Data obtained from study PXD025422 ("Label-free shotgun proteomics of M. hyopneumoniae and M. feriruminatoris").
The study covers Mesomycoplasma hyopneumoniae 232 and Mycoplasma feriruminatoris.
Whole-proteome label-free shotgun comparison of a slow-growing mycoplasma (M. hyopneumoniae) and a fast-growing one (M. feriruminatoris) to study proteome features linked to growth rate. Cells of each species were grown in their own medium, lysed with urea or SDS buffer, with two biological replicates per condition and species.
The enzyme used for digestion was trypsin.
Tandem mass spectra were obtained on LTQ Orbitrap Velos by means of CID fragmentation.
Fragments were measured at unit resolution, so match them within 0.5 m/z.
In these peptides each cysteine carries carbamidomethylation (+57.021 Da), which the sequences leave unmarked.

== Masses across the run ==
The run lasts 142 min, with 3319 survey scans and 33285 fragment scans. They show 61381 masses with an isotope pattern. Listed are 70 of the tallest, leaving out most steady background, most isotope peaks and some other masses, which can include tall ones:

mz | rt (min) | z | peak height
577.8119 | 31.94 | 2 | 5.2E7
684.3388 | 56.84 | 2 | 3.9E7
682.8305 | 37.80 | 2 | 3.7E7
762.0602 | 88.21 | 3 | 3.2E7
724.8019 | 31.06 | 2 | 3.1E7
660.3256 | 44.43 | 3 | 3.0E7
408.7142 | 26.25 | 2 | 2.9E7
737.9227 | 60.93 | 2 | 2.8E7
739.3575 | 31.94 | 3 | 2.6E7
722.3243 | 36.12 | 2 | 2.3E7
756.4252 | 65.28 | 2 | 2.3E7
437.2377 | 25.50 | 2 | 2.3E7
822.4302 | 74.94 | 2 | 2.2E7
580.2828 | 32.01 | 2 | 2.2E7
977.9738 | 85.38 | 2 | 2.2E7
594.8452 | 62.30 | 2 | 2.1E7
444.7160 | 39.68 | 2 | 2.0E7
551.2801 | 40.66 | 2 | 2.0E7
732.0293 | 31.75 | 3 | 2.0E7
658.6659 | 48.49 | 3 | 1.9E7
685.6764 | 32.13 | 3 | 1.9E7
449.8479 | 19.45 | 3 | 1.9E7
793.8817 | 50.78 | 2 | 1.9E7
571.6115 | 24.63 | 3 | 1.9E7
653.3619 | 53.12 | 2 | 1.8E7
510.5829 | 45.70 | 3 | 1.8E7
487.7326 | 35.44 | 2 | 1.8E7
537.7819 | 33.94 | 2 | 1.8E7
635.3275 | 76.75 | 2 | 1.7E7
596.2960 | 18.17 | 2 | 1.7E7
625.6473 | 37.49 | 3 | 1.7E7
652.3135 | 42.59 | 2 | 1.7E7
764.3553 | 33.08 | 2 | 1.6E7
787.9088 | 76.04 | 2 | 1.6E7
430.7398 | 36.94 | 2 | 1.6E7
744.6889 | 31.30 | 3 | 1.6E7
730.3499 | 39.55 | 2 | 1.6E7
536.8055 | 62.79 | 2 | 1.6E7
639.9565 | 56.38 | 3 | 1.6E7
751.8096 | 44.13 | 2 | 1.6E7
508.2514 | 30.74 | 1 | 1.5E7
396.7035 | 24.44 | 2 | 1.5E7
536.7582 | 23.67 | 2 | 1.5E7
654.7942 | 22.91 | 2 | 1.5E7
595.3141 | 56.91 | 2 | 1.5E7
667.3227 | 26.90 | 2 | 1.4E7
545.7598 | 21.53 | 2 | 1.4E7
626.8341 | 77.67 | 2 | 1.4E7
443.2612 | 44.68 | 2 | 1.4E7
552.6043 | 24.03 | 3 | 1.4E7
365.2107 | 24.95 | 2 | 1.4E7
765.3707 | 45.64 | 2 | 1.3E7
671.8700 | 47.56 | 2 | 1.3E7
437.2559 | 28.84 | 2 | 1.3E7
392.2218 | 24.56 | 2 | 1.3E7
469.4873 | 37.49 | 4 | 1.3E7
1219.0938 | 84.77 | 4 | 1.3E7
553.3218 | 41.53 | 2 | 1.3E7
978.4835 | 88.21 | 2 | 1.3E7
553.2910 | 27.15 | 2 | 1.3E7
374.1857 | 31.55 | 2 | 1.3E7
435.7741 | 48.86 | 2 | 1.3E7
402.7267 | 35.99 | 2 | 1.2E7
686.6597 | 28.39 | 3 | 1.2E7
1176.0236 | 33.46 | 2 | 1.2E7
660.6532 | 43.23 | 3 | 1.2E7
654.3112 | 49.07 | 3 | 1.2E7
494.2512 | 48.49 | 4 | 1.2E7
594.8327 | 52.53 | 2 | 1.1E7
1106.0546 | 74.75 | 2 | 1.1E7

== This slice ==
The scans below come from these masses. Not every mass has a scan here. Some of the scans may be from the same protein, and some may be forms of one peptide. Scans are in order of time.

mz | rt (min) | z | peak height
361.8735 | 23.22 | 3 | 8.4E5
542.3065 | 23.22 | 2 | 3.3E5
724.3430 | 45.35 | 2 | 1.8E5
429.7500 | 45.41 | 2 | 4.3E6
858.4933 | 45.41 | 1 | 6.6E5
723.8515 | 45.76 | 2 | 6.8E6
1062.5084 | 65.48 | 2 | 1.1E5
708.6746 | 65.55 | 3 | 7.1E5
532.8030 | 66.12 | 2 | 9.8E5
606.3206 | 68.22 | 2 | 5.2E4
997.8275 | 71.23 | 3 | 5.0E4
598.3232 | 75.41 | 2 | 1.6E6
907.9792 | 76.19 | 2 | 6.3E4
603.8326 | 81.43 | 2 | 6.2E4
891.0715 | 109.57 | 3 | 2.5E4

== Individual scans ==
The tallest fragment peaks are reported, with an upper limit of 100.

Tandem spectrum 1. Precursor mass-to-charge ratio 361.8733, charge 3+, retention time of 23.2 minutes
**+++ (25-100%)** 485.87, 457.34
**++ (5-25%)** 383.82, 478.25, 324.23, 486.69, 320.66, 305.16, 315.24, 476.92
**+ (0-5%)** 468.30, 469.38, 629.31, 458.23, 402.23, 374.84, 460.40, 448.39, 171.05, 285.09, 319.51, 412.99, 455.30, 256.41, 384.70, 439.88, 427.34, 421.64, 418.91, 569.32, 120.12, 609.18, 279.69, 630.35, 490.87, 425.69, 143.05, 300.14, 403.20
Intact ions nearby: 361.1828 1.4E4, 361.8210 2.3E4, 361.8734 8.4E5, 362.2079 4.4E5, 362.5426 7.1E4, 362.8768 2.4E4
Best match: LGFHARPASK
ID confidence: 99%
Annotated peaks: 171.05 b(2); 305.16 y(3); 315.24 y(6)^2; 324.23 y(9)^3; 374.84 y(7)-18^2; 383.82 y(7)^2; 402.23 y(4); 403.20 y(4) iso1; 448.39 y(8)-18^2; 457.34 y(8)^2; 460.40 b(9)-18^2; 476.92 y(9)-18^2; 485.87 y(9)^2; 629.31 y(6); 630.35 y(6) iso1

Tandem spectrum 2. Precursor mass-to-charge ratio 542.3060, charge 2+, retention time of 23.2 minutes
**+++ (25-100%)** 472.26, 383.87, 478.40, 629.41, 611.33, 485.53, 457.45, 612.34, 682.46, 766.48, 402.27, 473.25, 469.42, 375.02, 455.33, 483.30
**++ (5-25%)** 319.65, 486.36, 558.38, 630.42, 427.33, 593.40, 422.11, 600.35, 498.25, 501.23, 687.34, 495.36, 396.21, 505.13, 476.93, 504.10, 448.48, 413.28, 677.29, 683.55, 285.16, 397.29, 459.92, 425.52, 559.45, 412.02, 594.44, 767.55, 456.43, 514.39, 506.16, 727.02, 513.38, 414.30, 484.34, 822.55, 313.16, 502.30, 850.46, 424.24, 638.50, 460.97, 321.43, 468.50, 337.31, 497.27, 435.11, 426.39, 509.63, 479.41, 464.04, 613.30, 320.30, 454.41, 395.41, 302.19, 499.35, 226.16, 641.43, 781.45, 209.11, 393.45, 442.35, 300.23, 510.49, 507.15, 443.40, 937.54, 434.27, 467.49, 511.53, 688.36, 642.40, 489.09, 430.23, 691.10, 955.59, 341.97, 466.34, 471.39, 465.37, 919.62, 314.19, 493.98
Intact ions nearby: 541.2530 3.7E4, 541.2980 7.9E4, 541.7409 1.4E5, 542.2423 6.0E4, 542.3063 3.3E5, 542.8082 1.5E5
Same neutral mass as scan 1, at another charge and at about the same time. The peaks in common include scan 1's y(4), y(6), y(7)^2 and y(8)^2.
Best match: LGFHARPASK
ID confidence: 99%
Annotated peaks: 300.23 b(3)-18; 383.87 y(7)^2; 402.27 y(4); 427.33 a(4); 455.33 b(4); 457.45 y(8)^2; 558.38 y(5); 629.41 y(6); 630.42 y(6) iso1; 682.46 b(6); 683.55 b(6) iso1; 766.48 y(7); 767.55 y(7) iso1; 850.46 b(8); 919.62 b(9)-18; 937.54 b(9)

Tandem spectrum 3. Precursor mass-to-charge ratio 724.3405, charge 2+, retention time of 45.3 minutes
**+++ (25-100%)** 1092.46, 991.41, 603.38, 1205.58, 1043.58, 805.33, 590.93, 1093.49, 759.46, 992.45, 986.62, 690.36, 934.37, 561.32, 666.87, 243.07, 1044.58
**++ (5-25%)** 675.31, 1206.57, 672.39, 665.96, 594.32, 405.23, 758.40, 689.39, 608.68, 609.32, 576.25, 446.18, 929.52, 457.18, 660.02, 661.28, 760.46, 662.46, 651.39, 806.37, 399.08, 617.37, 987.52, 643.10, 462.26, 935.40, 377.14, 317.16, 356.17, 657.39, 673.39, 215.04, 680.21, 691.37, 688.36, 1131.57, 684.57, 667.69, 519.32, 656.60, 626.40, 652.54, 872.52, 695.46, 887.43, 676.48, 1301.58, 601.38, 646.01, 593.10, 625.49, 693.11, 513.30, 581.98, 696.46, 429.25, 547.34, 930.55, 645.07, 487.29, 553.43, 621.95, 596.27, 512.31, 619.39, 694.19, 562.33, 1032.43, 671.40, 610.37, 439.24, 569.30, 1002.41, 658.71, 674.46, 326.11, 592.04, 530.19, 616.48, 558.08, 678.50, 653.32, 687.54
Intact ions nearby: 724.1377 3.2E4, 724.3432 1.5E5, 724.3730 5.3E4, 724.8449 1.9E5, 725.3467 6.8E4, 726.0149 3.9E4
Best match: IEITGEDEN(+0.98)EAVK
ID confidence: 99%
Annotated peaks: 215.04 a(2); 243.07 b(2); 317.16 y(3); 356.17 b(3); 439.24 b(4)-18; 446.18 y(4); 457.18 b(4); 561.32 y(5); 562.33 y(5) iso1; 603.38 y(11)^2; 690.36 y(6); 691.37 y(6) iso1; 758.40 b(7); 805.33 y(7); 806.37 y(7) iso1; 887.43 b(8); 934.37 y(8); 935.40 y(8) iso1; 991.41 y(9); 992.45 y(9) iso1; 1002.41 b(9); 1092.46 y(10); 1093.49 y(10) iso1; 1131.57 b(10); 1205.58 y(11); 1206.57 y(11) iso1; 1301.58 b(12)

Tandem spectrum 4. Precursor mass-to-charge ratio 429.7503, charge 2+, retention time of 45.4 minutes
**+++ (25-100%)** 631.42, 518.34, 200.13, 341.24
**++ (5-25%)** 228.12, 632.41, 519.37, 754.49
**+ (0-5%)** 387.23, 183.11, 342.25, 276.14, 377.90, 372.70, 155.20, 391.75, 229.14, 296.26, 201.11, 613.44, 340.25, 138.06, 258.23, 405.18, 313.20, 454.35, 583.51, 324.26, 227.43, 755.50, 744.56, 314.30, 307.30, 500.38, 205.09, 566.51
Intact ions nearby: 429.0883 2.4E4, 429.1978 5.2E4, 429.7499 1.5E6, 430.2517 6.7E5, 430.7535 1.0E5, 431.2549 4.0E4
Best match: NLIIEEK
ID confidence: 98%
Annotated peaks: 200.13 a(2); 228.12 b(2); 276.14 y(2); 341.24 b(3); 372.70 y(6)^2; 387.23 y(3)-18; 405.18 y(3); 454.35 b(4); 518.34 y(4); 519.37 y(4) iso1; 613.44 y(5)-18; 631.42 y(5); 632.41 y(5) iso1

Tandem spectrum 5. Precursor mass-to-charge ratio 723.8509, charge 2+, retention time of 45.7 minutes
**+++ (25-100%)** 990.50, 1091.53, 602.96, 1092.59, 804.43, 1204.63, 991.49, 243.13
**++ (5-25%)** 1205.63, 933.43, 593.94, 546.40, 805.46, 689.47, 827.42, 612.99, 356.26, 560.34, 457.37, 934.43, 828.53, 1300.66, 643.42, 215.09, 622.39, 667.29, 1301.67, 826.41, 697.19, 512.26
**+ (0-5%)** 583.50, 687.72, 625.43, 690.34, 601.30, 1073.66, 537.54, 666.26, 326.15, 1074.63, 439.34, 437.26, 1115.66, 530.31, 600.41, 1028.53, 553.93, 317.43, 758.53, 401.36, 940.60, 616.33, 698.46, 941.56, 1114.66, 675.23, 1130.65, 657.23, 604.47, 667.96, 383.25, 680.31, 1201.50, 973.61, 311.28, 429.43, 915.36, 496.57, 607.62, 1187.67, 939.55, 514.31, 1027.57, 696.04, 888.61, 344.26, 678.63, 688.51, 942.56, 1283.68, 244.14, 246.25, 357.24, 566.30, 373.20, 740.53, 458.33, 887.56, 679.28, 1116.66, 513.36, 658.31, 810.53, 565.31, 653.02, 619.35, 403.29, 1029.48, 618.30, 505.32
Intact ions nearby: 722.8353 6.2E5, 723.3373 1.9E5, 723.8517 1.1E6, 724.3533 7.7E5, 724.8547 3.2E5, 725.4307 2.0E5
Compared with scan 3, this peptide measures about 0.98 Da lighter. Shared peaks include scan 3's b(2), b(3), b(4), b(7), b(8) and y(11)^2.
Best match: IEITGEDENEAVK
ID confidence: 99%
Annotated peaks: 243.13 b(2); 246.25 y(2); 356.26 b(3); 357.24 b(3) iso1; 439.34 b(4)-18; 457.37 b(4); 458.33 b(4) iso1; 514.31 b(5); 546.40 y(10)^2; 560.34 y(5); 593.94 y(11)-18^2; 602.96 y(11)^2; 625.43 b(6)-18; 643.42 b(6); 689.47 y(6); 690.34 y(6) iso1; 758.53 b(7); 804.43 y(7); 805.46 y(7) iso1; 887.56 b(8); 933.43 y(8); 934.43 y(8) iso1; 990.50 y(9); 991.49 y(9) iso1; 1091.53 y(10); 1092.59 y(10) iso1; 1130.65 b(10); 1201.50 b(11); 1204.63 y(11); 1205.63 y(11) iso1; 1283.68 b(12)-17; 1300.66 b(12); 1301.67 b(12) iso1

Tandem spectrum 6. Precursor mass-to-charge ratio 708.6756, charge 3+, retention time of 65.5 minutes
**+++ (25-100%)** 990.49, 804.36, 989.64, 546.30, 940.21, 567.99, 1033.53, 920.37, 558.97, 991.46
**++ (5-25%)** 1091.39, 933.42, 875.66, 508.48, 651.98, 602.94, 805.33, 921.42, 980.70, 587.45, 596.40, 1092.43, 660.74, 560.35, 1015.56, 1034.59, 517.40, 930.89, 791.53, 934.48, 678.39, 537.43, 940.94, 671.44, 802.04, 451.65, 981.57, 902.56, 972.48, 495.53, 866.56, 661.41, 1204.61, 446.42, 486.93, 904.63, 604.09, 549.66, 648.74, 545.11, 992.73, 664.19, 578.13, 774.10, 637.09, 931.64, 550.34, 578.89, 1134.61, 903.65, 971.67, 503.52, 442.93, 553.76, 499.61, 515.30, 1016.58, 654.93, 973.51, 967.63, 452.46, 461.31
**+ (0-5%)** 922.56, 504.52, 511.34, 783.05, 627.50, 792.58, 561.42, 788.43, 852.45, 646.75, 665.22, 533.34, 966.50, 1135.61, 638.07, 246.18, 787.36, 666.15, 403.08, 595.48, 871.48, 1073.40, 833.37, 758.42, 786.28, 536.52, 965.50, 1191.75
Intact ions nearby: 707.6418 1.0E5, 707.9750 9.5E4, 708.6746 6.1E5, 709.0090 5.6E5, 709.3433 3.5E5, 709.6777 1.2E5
Against scan 5, this peptide measures about 677.32 Da heavier. Recurring here: scan 5's y(5), y(7), y(8), y(10), y(10)^2, y(11) and y(11)^2. Shifted by that mass: scan 5's b(2) to 920.37 (b(8) here), b(3) to 1033.53 (b(9) here), b(4) to 1134.61 (b(10) here), b(5) to 1191.75 (b(11) here).
Best match: SGTEFRIEITGEDENEAVK
ID confidence: 99%
Annotated peaks: 508.48 b(9)-18^2; 517.40 b(9)^2; 537.43 y(10)-18^2; 546.30 y(10)^2; 558.97 b(10)-18^2; 560.35 y(5); 561.42 y(5) iso1; 567.99 b(10)^2; 587.45 b(11)-18^2; 596.40 b(11)^2; 602.94 y(11)^2; 651.98 b(12)-18^2; 660.74 b(12)^2 or y(17)^3; 678.39 b(6); 783.05 b(14)^2; 787.36 y(7)-17; 791.53 b(7); 792.58 b(7) iso1; 802.04 y(14)^2; 804.36 y(7); 805.33 y(7) iso1; 866.56 y(15)-18^2; 875.66 y(15)^2; 920.37 b(8); 921.42 b(8) iso1; 930.89 b(17)-18^2 or y(16)-18^2; 933.42 y(8); 934.48 y(8) iso1; 940.21 y(16)^2 or b(17)^2; 989.64 b(18)^2; 990.49 y(17)^2 or y(9); 1015.56 b(9)-18; 1016.58 b(9)-18 iso1; 1033.53 b(9); 1034.59 b(9) iso1; 1091.39 y(10); 1092.43 y(10) iso1; 1134.61 b(10); 1135.61 b(10) iso1; 1191.75 b(11); 1204.61 y(11)

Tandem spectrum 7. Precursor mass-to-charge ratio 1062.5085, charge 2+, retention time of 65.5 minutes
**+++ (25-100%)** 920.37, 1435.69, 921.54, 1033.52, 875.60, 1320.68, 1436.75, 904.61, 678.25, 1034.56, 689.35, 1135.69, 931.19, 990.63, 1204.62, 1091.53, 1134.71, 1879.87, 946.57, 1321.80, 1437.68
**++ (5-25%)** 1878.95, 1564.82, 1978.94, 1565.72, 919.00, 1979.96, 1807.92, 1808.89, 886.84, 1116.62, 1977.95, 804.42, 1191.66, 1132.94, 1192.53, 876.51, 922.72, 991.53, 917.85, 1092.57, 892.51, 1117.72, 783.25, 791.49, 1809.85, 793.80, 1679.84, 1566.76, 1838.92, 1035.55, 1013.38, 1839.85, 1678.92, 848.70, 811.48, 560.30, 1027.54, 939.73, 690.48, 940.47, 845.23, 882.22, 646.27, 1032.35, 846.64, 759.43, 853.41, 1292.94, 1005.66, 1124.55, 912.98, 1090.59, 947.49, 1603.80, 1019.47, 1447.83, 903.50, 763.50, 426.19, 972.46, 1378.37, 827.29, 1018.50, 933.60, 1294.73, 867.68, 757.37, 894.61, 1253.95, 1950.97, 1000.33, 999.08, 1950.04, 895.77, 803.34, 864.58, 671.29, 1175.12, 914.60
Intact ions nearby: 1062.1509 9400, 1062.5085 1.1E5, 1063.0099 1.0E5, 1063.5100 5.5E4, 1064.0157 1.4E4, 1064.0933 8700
The same neutral mass as scan 6, in a different charge state and at about the same time. The peaks in common include scan 6's b(10), b(11), y(5), y(7), y(8), y(10), y(11) and y(15)^2.
Best match: SGTEFRIEITGEDENEAVK
ID confidence: 99%
Annotated peaks: 560.30 y(5); 678.25 b(6); 689.35 y(6); 690.48 y(6) iso1; 763.50 a(7); 791.49 b(7); 804.42 y(7); 875.60 y(15)^2; 892.51 a(8); 903.50 b(8)-17; 904.61 b(16)^2; 920.37 b(8); 931.19 y(16)-18^2 or b(17)-18^2; 933.60 y(8); 972.46 y(9)-18; 990.63 y(17)^2 or y(9); 1033.52 b(9); 1034.56 b(9) iso1; 1091.53 y(10); 1092.57 y(10) iso1; 1116.62 b(10)-18; 1117.72 b(10)-18 iso1; 1134.71 b(10); 1191.66 b(11); 1192.53 b(11) iso1; 1204.62 y(11); 1320.68 b(12); 1321.80 b(12) iso1; 1435.69 b(13); 1436.75 b(13) iso1; 1564.82 b(14); 1565.72 b(14) iso1; 1678.92 b(15); 1679.84 b(15) iso1; 1807.92 b(16); 1808.89 b(16) iso1; 1878.95 y(16); 1879.87 y(16) iso1; 1977.95 b(18); 1978.94 b(18) iso1; 1979.96 y(17)

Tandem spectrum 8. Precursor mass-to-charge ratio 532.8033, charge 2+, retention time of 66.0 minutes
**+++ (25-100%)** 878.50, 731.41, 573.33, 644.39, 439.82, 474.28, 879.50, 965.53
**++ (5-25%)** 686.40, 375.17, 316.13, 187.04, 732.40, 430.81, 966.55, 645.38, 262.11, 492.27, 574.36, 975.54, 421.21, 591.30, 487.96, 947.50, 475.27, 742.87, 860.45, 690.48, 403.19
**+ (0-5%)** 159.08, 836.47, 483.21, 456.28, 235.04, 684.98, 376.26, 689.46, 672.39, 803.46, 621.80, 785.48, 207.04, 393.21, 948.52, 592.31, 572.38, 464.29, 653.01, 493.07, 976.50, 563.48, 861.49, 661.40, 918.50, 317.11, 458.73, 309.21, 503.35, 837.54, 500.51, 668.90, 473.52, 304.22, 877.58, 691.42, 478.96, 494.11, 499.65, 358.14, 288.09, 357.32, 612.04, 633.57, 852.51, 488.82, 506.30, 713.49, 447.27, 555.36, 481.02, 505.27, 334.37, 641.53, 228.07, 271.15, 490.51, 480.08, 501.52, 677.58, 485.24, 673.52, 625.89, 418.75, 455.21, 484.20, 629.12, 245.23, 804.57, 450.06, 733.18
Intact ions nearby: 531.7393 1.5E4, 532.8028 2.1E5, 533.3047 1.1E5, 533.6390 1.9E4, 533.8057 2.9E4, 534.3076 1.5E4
Best match: VSFSAVVIDK
ID confidence: 99%
Annotated peaks: 159.08 a(2); 187.04 b(2); 262.11 y(2); 316.13 b(3)-18; 375.17 y(3); 376.26 y(3) iso1; 393.21 a(4); 403.19 b(4)-18; 421.21 b(4); 430.81 y(8)-18^2; 439.82 y(8)^2; 456.28 y(4)-18; 464.29 a(5); 474.28 y(4); 475.27 y(4) iso1; 492.27 b(5); 493.07 b(5) iso1; 573.33 y(5); 574.36 y(5) iso1; 591.30 b(6); 592.31 b(6) iso1; 644.39 y(6); 645.38 y(6) iso1; 672.39 b(7)-18; 673.52 b(7)-18 iso1; 690.48 b(7); 691.42 b(7) iso1; 731.41 y(7); 732.40 y(7) iso1; 785.48 b(8)-18; 803.46 b(8); 804.57 b(8) iso1; 860.45 y(8)-18; 878.50 y(8); 879.50 y(8) iso1; 918.50 b(9); 947.50 y(9)-18; 965.53 y(9); 966.55 y(9) iso1

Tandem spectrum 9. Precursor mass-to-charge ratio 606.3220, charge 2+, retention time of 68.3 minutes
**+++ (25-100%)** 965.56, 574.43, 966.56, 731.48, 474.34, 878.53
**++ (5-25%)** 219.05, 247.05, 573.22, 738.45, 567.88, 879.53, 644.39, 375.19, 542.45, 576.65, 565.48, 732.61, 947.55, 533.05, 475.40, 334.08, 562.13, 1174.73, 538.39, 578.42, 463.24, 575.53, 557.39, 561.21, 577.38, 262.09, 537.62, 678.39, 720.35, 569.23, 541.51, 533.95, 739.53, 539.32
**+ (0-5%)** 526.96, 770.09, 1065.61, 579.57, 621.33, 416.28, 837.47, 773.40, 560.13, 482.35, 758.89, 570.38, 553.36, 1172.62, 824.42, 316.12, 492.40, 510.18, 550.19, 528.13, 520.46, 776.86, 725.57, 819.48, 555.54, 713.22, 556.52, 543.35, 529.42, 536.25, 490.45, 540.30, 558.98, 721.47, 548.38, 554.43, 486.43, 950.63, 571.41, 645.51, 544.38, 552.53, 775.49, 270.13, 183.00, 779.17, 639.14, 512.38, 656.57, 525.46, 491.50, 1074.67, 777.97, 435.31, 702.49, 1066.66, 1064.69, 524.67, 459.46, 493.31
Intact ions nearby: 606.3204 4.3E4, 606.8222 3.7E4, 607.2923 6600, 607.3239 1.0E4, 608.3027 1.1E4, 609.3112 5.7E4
Compared with scan 8, this peptide measures about 147.04 Da heavier. Recurring here: that scan's y(2), y(3), y(4), y(5), y(6), y(7), y(8) and y(9). Shifted by that mass: that scan's b(2) to 334.08 (b(3) here), b(5) to 639.14 (b(6) here), b(6) to 738.45 (b(7) here), b(7) to 837.47 (b(8) here), b(8) to 950.63 (b(9) here).
Best match: M(+15.99)VSFSAVVIDK
ID confidence: 99%
Annotated peaks: 219.05 a(2); 247.05 b(2); 262.09 y(2); 316.12 b(3)-18; 334.08 b(3); 375.19 y(3); 463.24 b(4)-18; 474.34 y(4); 475.40 y(4) iso1; 533.05 y(10)^2; 550.19 b(5)-18; 573.22 y(5); 621.33 b(6)-18; 639.14 b(6); 644.39 y(6); 645.51 y(6) iso1; 720.35 b(7)-18; 731.48 y(7); 732.61 y(7) iso1; 738.45 b(7); 739.53 b(7) iso1; 819.48 b(8)-18; 837.47 b(8); 878.53 y(8); 879.53 y(8) iso1; 947.55 y(9)-18; 950.63 b(9); 965.56 y(9); 966.56 y(9) iso1; 1064.69 y(10); 1065.61 b(10); 1066.66 b(10) iso1

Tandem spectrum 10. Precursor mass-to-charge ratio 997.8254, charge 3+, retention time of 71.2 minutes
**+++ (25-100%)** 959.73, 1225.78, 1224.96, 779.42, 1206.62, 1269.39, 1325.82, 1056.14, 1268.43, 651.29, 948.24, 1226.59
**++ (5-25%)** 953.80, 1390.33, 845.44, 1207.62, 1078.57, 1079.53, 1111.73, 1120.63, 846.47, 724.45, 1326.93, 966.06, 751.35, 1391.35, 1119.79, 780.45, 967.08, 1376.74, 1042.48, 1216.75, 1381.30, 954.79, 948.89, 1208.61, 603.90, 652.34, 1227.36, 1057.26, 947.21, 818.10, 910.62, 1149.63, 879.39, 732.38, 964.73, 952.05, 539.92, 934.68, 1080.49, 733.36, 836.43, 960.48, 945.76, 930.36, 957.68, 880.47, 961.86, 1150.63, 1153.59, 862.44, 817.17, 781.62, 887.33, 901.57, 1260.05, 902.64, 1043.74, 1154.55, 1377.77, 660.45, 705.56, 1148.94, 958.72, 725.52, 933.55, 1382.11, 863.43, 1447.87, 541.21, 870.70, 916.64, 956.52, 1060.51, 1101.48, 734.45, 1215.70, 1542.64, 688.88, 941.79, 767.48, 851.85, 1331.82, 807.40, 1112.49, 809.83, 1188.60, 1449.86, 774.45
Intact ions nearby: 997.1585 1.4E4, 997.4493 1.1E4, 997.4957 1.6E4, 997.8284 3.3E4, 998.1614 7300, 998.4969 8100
Best match: not identified

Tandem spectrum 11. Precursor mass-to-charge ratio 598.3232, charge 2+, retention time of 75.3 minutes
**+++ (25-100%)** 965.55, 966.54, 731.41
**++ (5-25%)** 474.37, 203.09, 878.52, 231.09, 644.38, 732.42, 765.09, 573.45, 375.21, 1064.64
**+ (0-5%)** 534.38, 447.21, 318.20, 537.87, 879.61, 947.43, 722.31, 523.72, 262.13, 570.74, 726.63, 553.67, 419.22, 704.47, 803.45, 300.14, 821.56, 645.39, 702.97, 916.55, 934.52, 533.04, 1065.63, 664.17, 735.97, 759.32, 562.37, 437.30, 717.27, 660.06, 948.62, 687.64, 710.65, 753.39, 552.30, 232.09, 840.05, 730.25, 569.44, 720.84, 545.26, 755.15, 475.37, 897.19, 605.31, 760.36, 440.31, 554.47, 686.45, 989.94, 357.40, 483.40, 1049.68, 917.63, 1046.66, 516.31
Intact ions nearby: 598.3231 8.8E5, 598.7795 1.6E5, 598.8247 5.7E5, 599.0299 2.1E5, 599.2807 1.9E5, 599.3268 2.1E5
Against scan 9, the neutral mass is about 16.00 Da lighter. Recurring here: that scan's y(3), y(4), y(5), y(6), y(7), y(8), y(9) and y(10). Shifted by that mass: scan 9's b(2) to 231.09, b(3) to 318.20, b(7) to 722.31, b(8) to 821.56, b(9) to 934.52.
Best match: MVSFSAVVIDK
ID confidence: 99%
Annotated peaks: 203.09 a(2); 231.09 b(2); 262.13 y(2); 300.14 b(3)-18; 318.20 b(3); 375.21 y(3); 447.21 b(4)-18; 474.37 y(4); 475.37 y(4) iso1; 534.38 b(5)-18; 573.45 y(5); 644.38 y(6); 645.39 y(6) iso1; 704.47 b(7)-18; 722.31 b(7); 731.41 y(7); 732.42 y(7) iso1; 803.45 b(8)-18; 821.56 b(8); 878.52 y(8); 879.61 y(8) iso1; 916.55 b(9)-18; 917.63 b(9)-18 iso1; 934.52 b(9); 947.43 y(9)-18; 948.62 y(9)-18 iso1; 965.55 y(9); 966.54 y(9) iso1; 1064.64 y(10); 1065.63 y(10) iso1

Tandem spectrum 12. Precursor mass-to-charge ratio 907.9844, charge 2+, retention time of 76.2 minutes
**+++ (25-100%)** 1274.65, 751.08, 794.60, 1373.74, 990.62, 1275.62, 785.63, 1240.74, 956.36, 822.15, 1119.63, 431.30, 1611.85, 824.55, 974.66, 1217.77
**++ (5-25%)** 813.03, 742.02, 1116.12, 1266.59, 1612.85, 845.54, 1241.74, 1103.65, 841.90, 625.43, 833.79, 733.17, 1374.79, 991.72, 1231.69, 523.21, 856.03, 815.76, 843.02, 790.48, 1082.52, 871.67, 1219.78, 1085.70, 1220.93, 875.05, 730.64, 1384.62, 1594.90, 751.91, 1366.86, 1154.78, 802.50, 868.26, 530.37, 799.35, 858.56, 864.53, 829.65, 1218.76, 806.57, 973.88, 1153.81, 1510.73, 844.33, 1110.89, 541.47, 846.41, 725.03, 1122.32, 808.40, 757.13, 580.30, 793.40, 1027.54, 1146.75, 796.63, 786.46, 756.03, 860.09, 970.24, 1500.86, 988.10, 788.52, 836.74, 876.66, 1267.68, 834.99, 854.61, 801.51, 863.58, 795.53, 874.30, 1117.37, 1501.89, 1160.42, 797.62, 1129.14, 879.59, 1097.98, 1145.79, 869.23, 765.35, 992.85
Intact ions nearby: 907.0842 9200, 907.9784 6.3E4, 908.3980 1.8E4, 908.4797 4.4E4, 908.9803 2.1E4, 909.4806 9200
Best match: not identified

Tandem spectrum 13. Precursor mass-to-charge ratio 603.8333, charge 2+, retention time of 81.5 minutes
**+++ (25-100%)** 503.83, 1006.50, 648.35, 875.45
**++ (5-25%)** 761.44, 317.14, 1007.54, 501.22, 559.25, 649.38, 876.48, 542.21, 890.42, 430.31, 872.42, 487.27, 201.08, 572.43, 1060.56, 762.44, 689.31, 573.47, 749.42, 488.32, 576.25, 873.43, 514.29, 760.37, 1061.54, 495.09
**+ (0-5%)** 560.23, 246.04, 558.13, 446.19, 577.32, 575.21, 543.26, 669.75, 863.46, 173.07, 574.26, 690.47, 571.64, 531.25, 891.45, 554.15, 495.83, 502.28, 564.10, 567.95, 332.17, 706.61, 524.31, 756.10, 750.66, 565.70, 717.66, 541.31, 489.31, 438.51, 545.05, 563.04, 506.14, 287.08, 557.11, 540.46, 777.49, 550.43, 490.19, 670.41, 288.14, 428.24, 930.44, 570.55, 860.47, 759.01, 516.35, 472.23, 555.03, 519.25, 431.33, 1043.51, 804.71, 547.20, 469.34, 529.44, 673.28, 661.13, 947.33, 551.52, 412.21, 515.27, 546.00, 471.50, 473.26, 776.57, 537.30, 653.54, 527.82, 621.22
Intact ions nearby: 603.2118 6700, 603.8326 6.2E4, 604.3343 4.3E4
Best match: SIMNIM(+15.99)ALGIK
ID confidence: 99%
Annotated peaks: 173.07 a(2); 201.08 b(2); 317.14 y(3); 332.17 b(3); 412.21 y(4)-18; 428.24 b(4)-18; 430.31 y(4); 431.33 y(4) iso1; 446.19 b(4); 501.22 y(5); 502.28 y(5) iso1; 503.83 y(9)^2; 541.31 b(5)-18; 542.21 b(5)-17; 543.26 b(5)-17 iso1; 559.25 b(5); 560.23 b(5) iso1; 648.35 y(6); 649.38 y(6) iso1; 689.31 b(6)-17; 760.37 b(7)-17; 761.44 y(7); 762.44 y(7) iso1; 872.42 b(8)-18; 875.45 y(8); 876.48 y(8) iso1; 890.42 b(8); 891.45 b(8) iso1; 930.44 b(9)-17; 1006.50 y(9); 1007.54 y(9) iso1; 1043.51 b(10)-17; 1060.56 b(10); 1061.54 b(10) iso1

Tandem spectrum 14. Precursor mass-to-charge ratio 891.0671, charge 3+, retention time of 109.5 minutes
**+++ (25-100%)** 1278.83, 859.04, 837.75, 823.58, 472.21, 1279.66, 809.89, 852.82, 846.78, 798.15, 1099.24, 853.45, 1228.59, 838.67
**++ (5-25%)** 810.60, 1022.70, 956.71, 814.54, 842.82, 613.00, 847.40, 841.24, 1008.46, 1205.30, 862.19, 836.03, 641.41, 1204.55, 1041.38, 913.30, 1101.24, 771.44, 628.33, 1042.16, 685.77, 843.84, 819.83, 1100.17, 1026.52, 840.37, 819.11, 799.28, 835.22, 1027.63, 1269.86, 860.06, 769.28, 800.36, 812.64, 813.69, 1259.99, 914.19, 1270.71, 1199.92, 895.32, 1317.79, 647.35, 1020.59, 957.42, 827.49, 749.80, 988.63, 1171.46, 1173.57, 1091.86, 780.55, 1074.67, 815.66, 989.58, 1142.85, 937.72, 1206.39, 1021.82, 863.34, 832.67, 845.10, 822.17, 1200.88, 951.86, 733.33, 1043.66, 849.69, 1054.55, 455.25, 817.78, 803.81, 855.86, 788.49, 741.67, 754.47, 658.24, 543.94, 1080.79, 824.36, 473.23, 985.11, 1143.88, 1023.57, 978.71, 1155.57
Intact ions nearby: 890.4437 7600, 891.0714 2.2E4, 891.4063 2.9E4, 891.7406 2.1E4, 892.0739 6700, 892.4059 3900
Best match: unknown

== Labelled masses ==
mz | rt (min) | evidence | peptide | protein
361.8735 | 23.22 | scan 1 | LGFHARPASK | ptsH
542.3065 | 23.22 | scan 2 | LGFHARPASK | ptsH
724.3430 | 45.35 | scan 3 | IEITGEDEN(+0.98)EAVK | ptsH
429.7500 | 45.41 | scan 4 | NLIIEEK | ptsH
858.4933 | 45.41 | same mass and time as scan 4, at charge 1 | NLIIEEK | ptsH
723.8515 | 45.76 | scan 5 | IEITGEDENEAVK | ptsH
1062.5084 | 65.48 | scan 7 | SGTEFRIEITGEDENEAVK | ptsH
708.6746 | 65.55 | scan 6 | SGTEFRIEITGEDENEAVK | ptsH
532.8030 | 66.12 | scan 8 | VSFSAVVIDK | ptsH
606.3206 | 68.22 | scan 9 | M(+15.99)VSFSAVVIDK | ptsH
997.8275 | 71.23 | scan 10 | not assigned | -
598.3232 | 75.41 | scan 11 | MVSFSAVVIDK | ptsH
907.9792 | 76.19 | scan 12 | not assigned | -
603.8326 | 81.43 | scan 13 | SIMNIM(+15.99)ALGIK | ptsH
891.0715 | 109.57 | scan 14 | not assigned | -

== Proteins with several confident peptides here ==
- Scans 1, 2, 3, 4, 5, 6, 7, 8, 9, 11 and 13: 7 peptides of Phosphocarrier protein hpr (ptsH, Q5ZZS9, Mesomycoplasma hyopneumoniae). These scans cover residues 1-21, 46-75 and 79-85 of its 89 residues.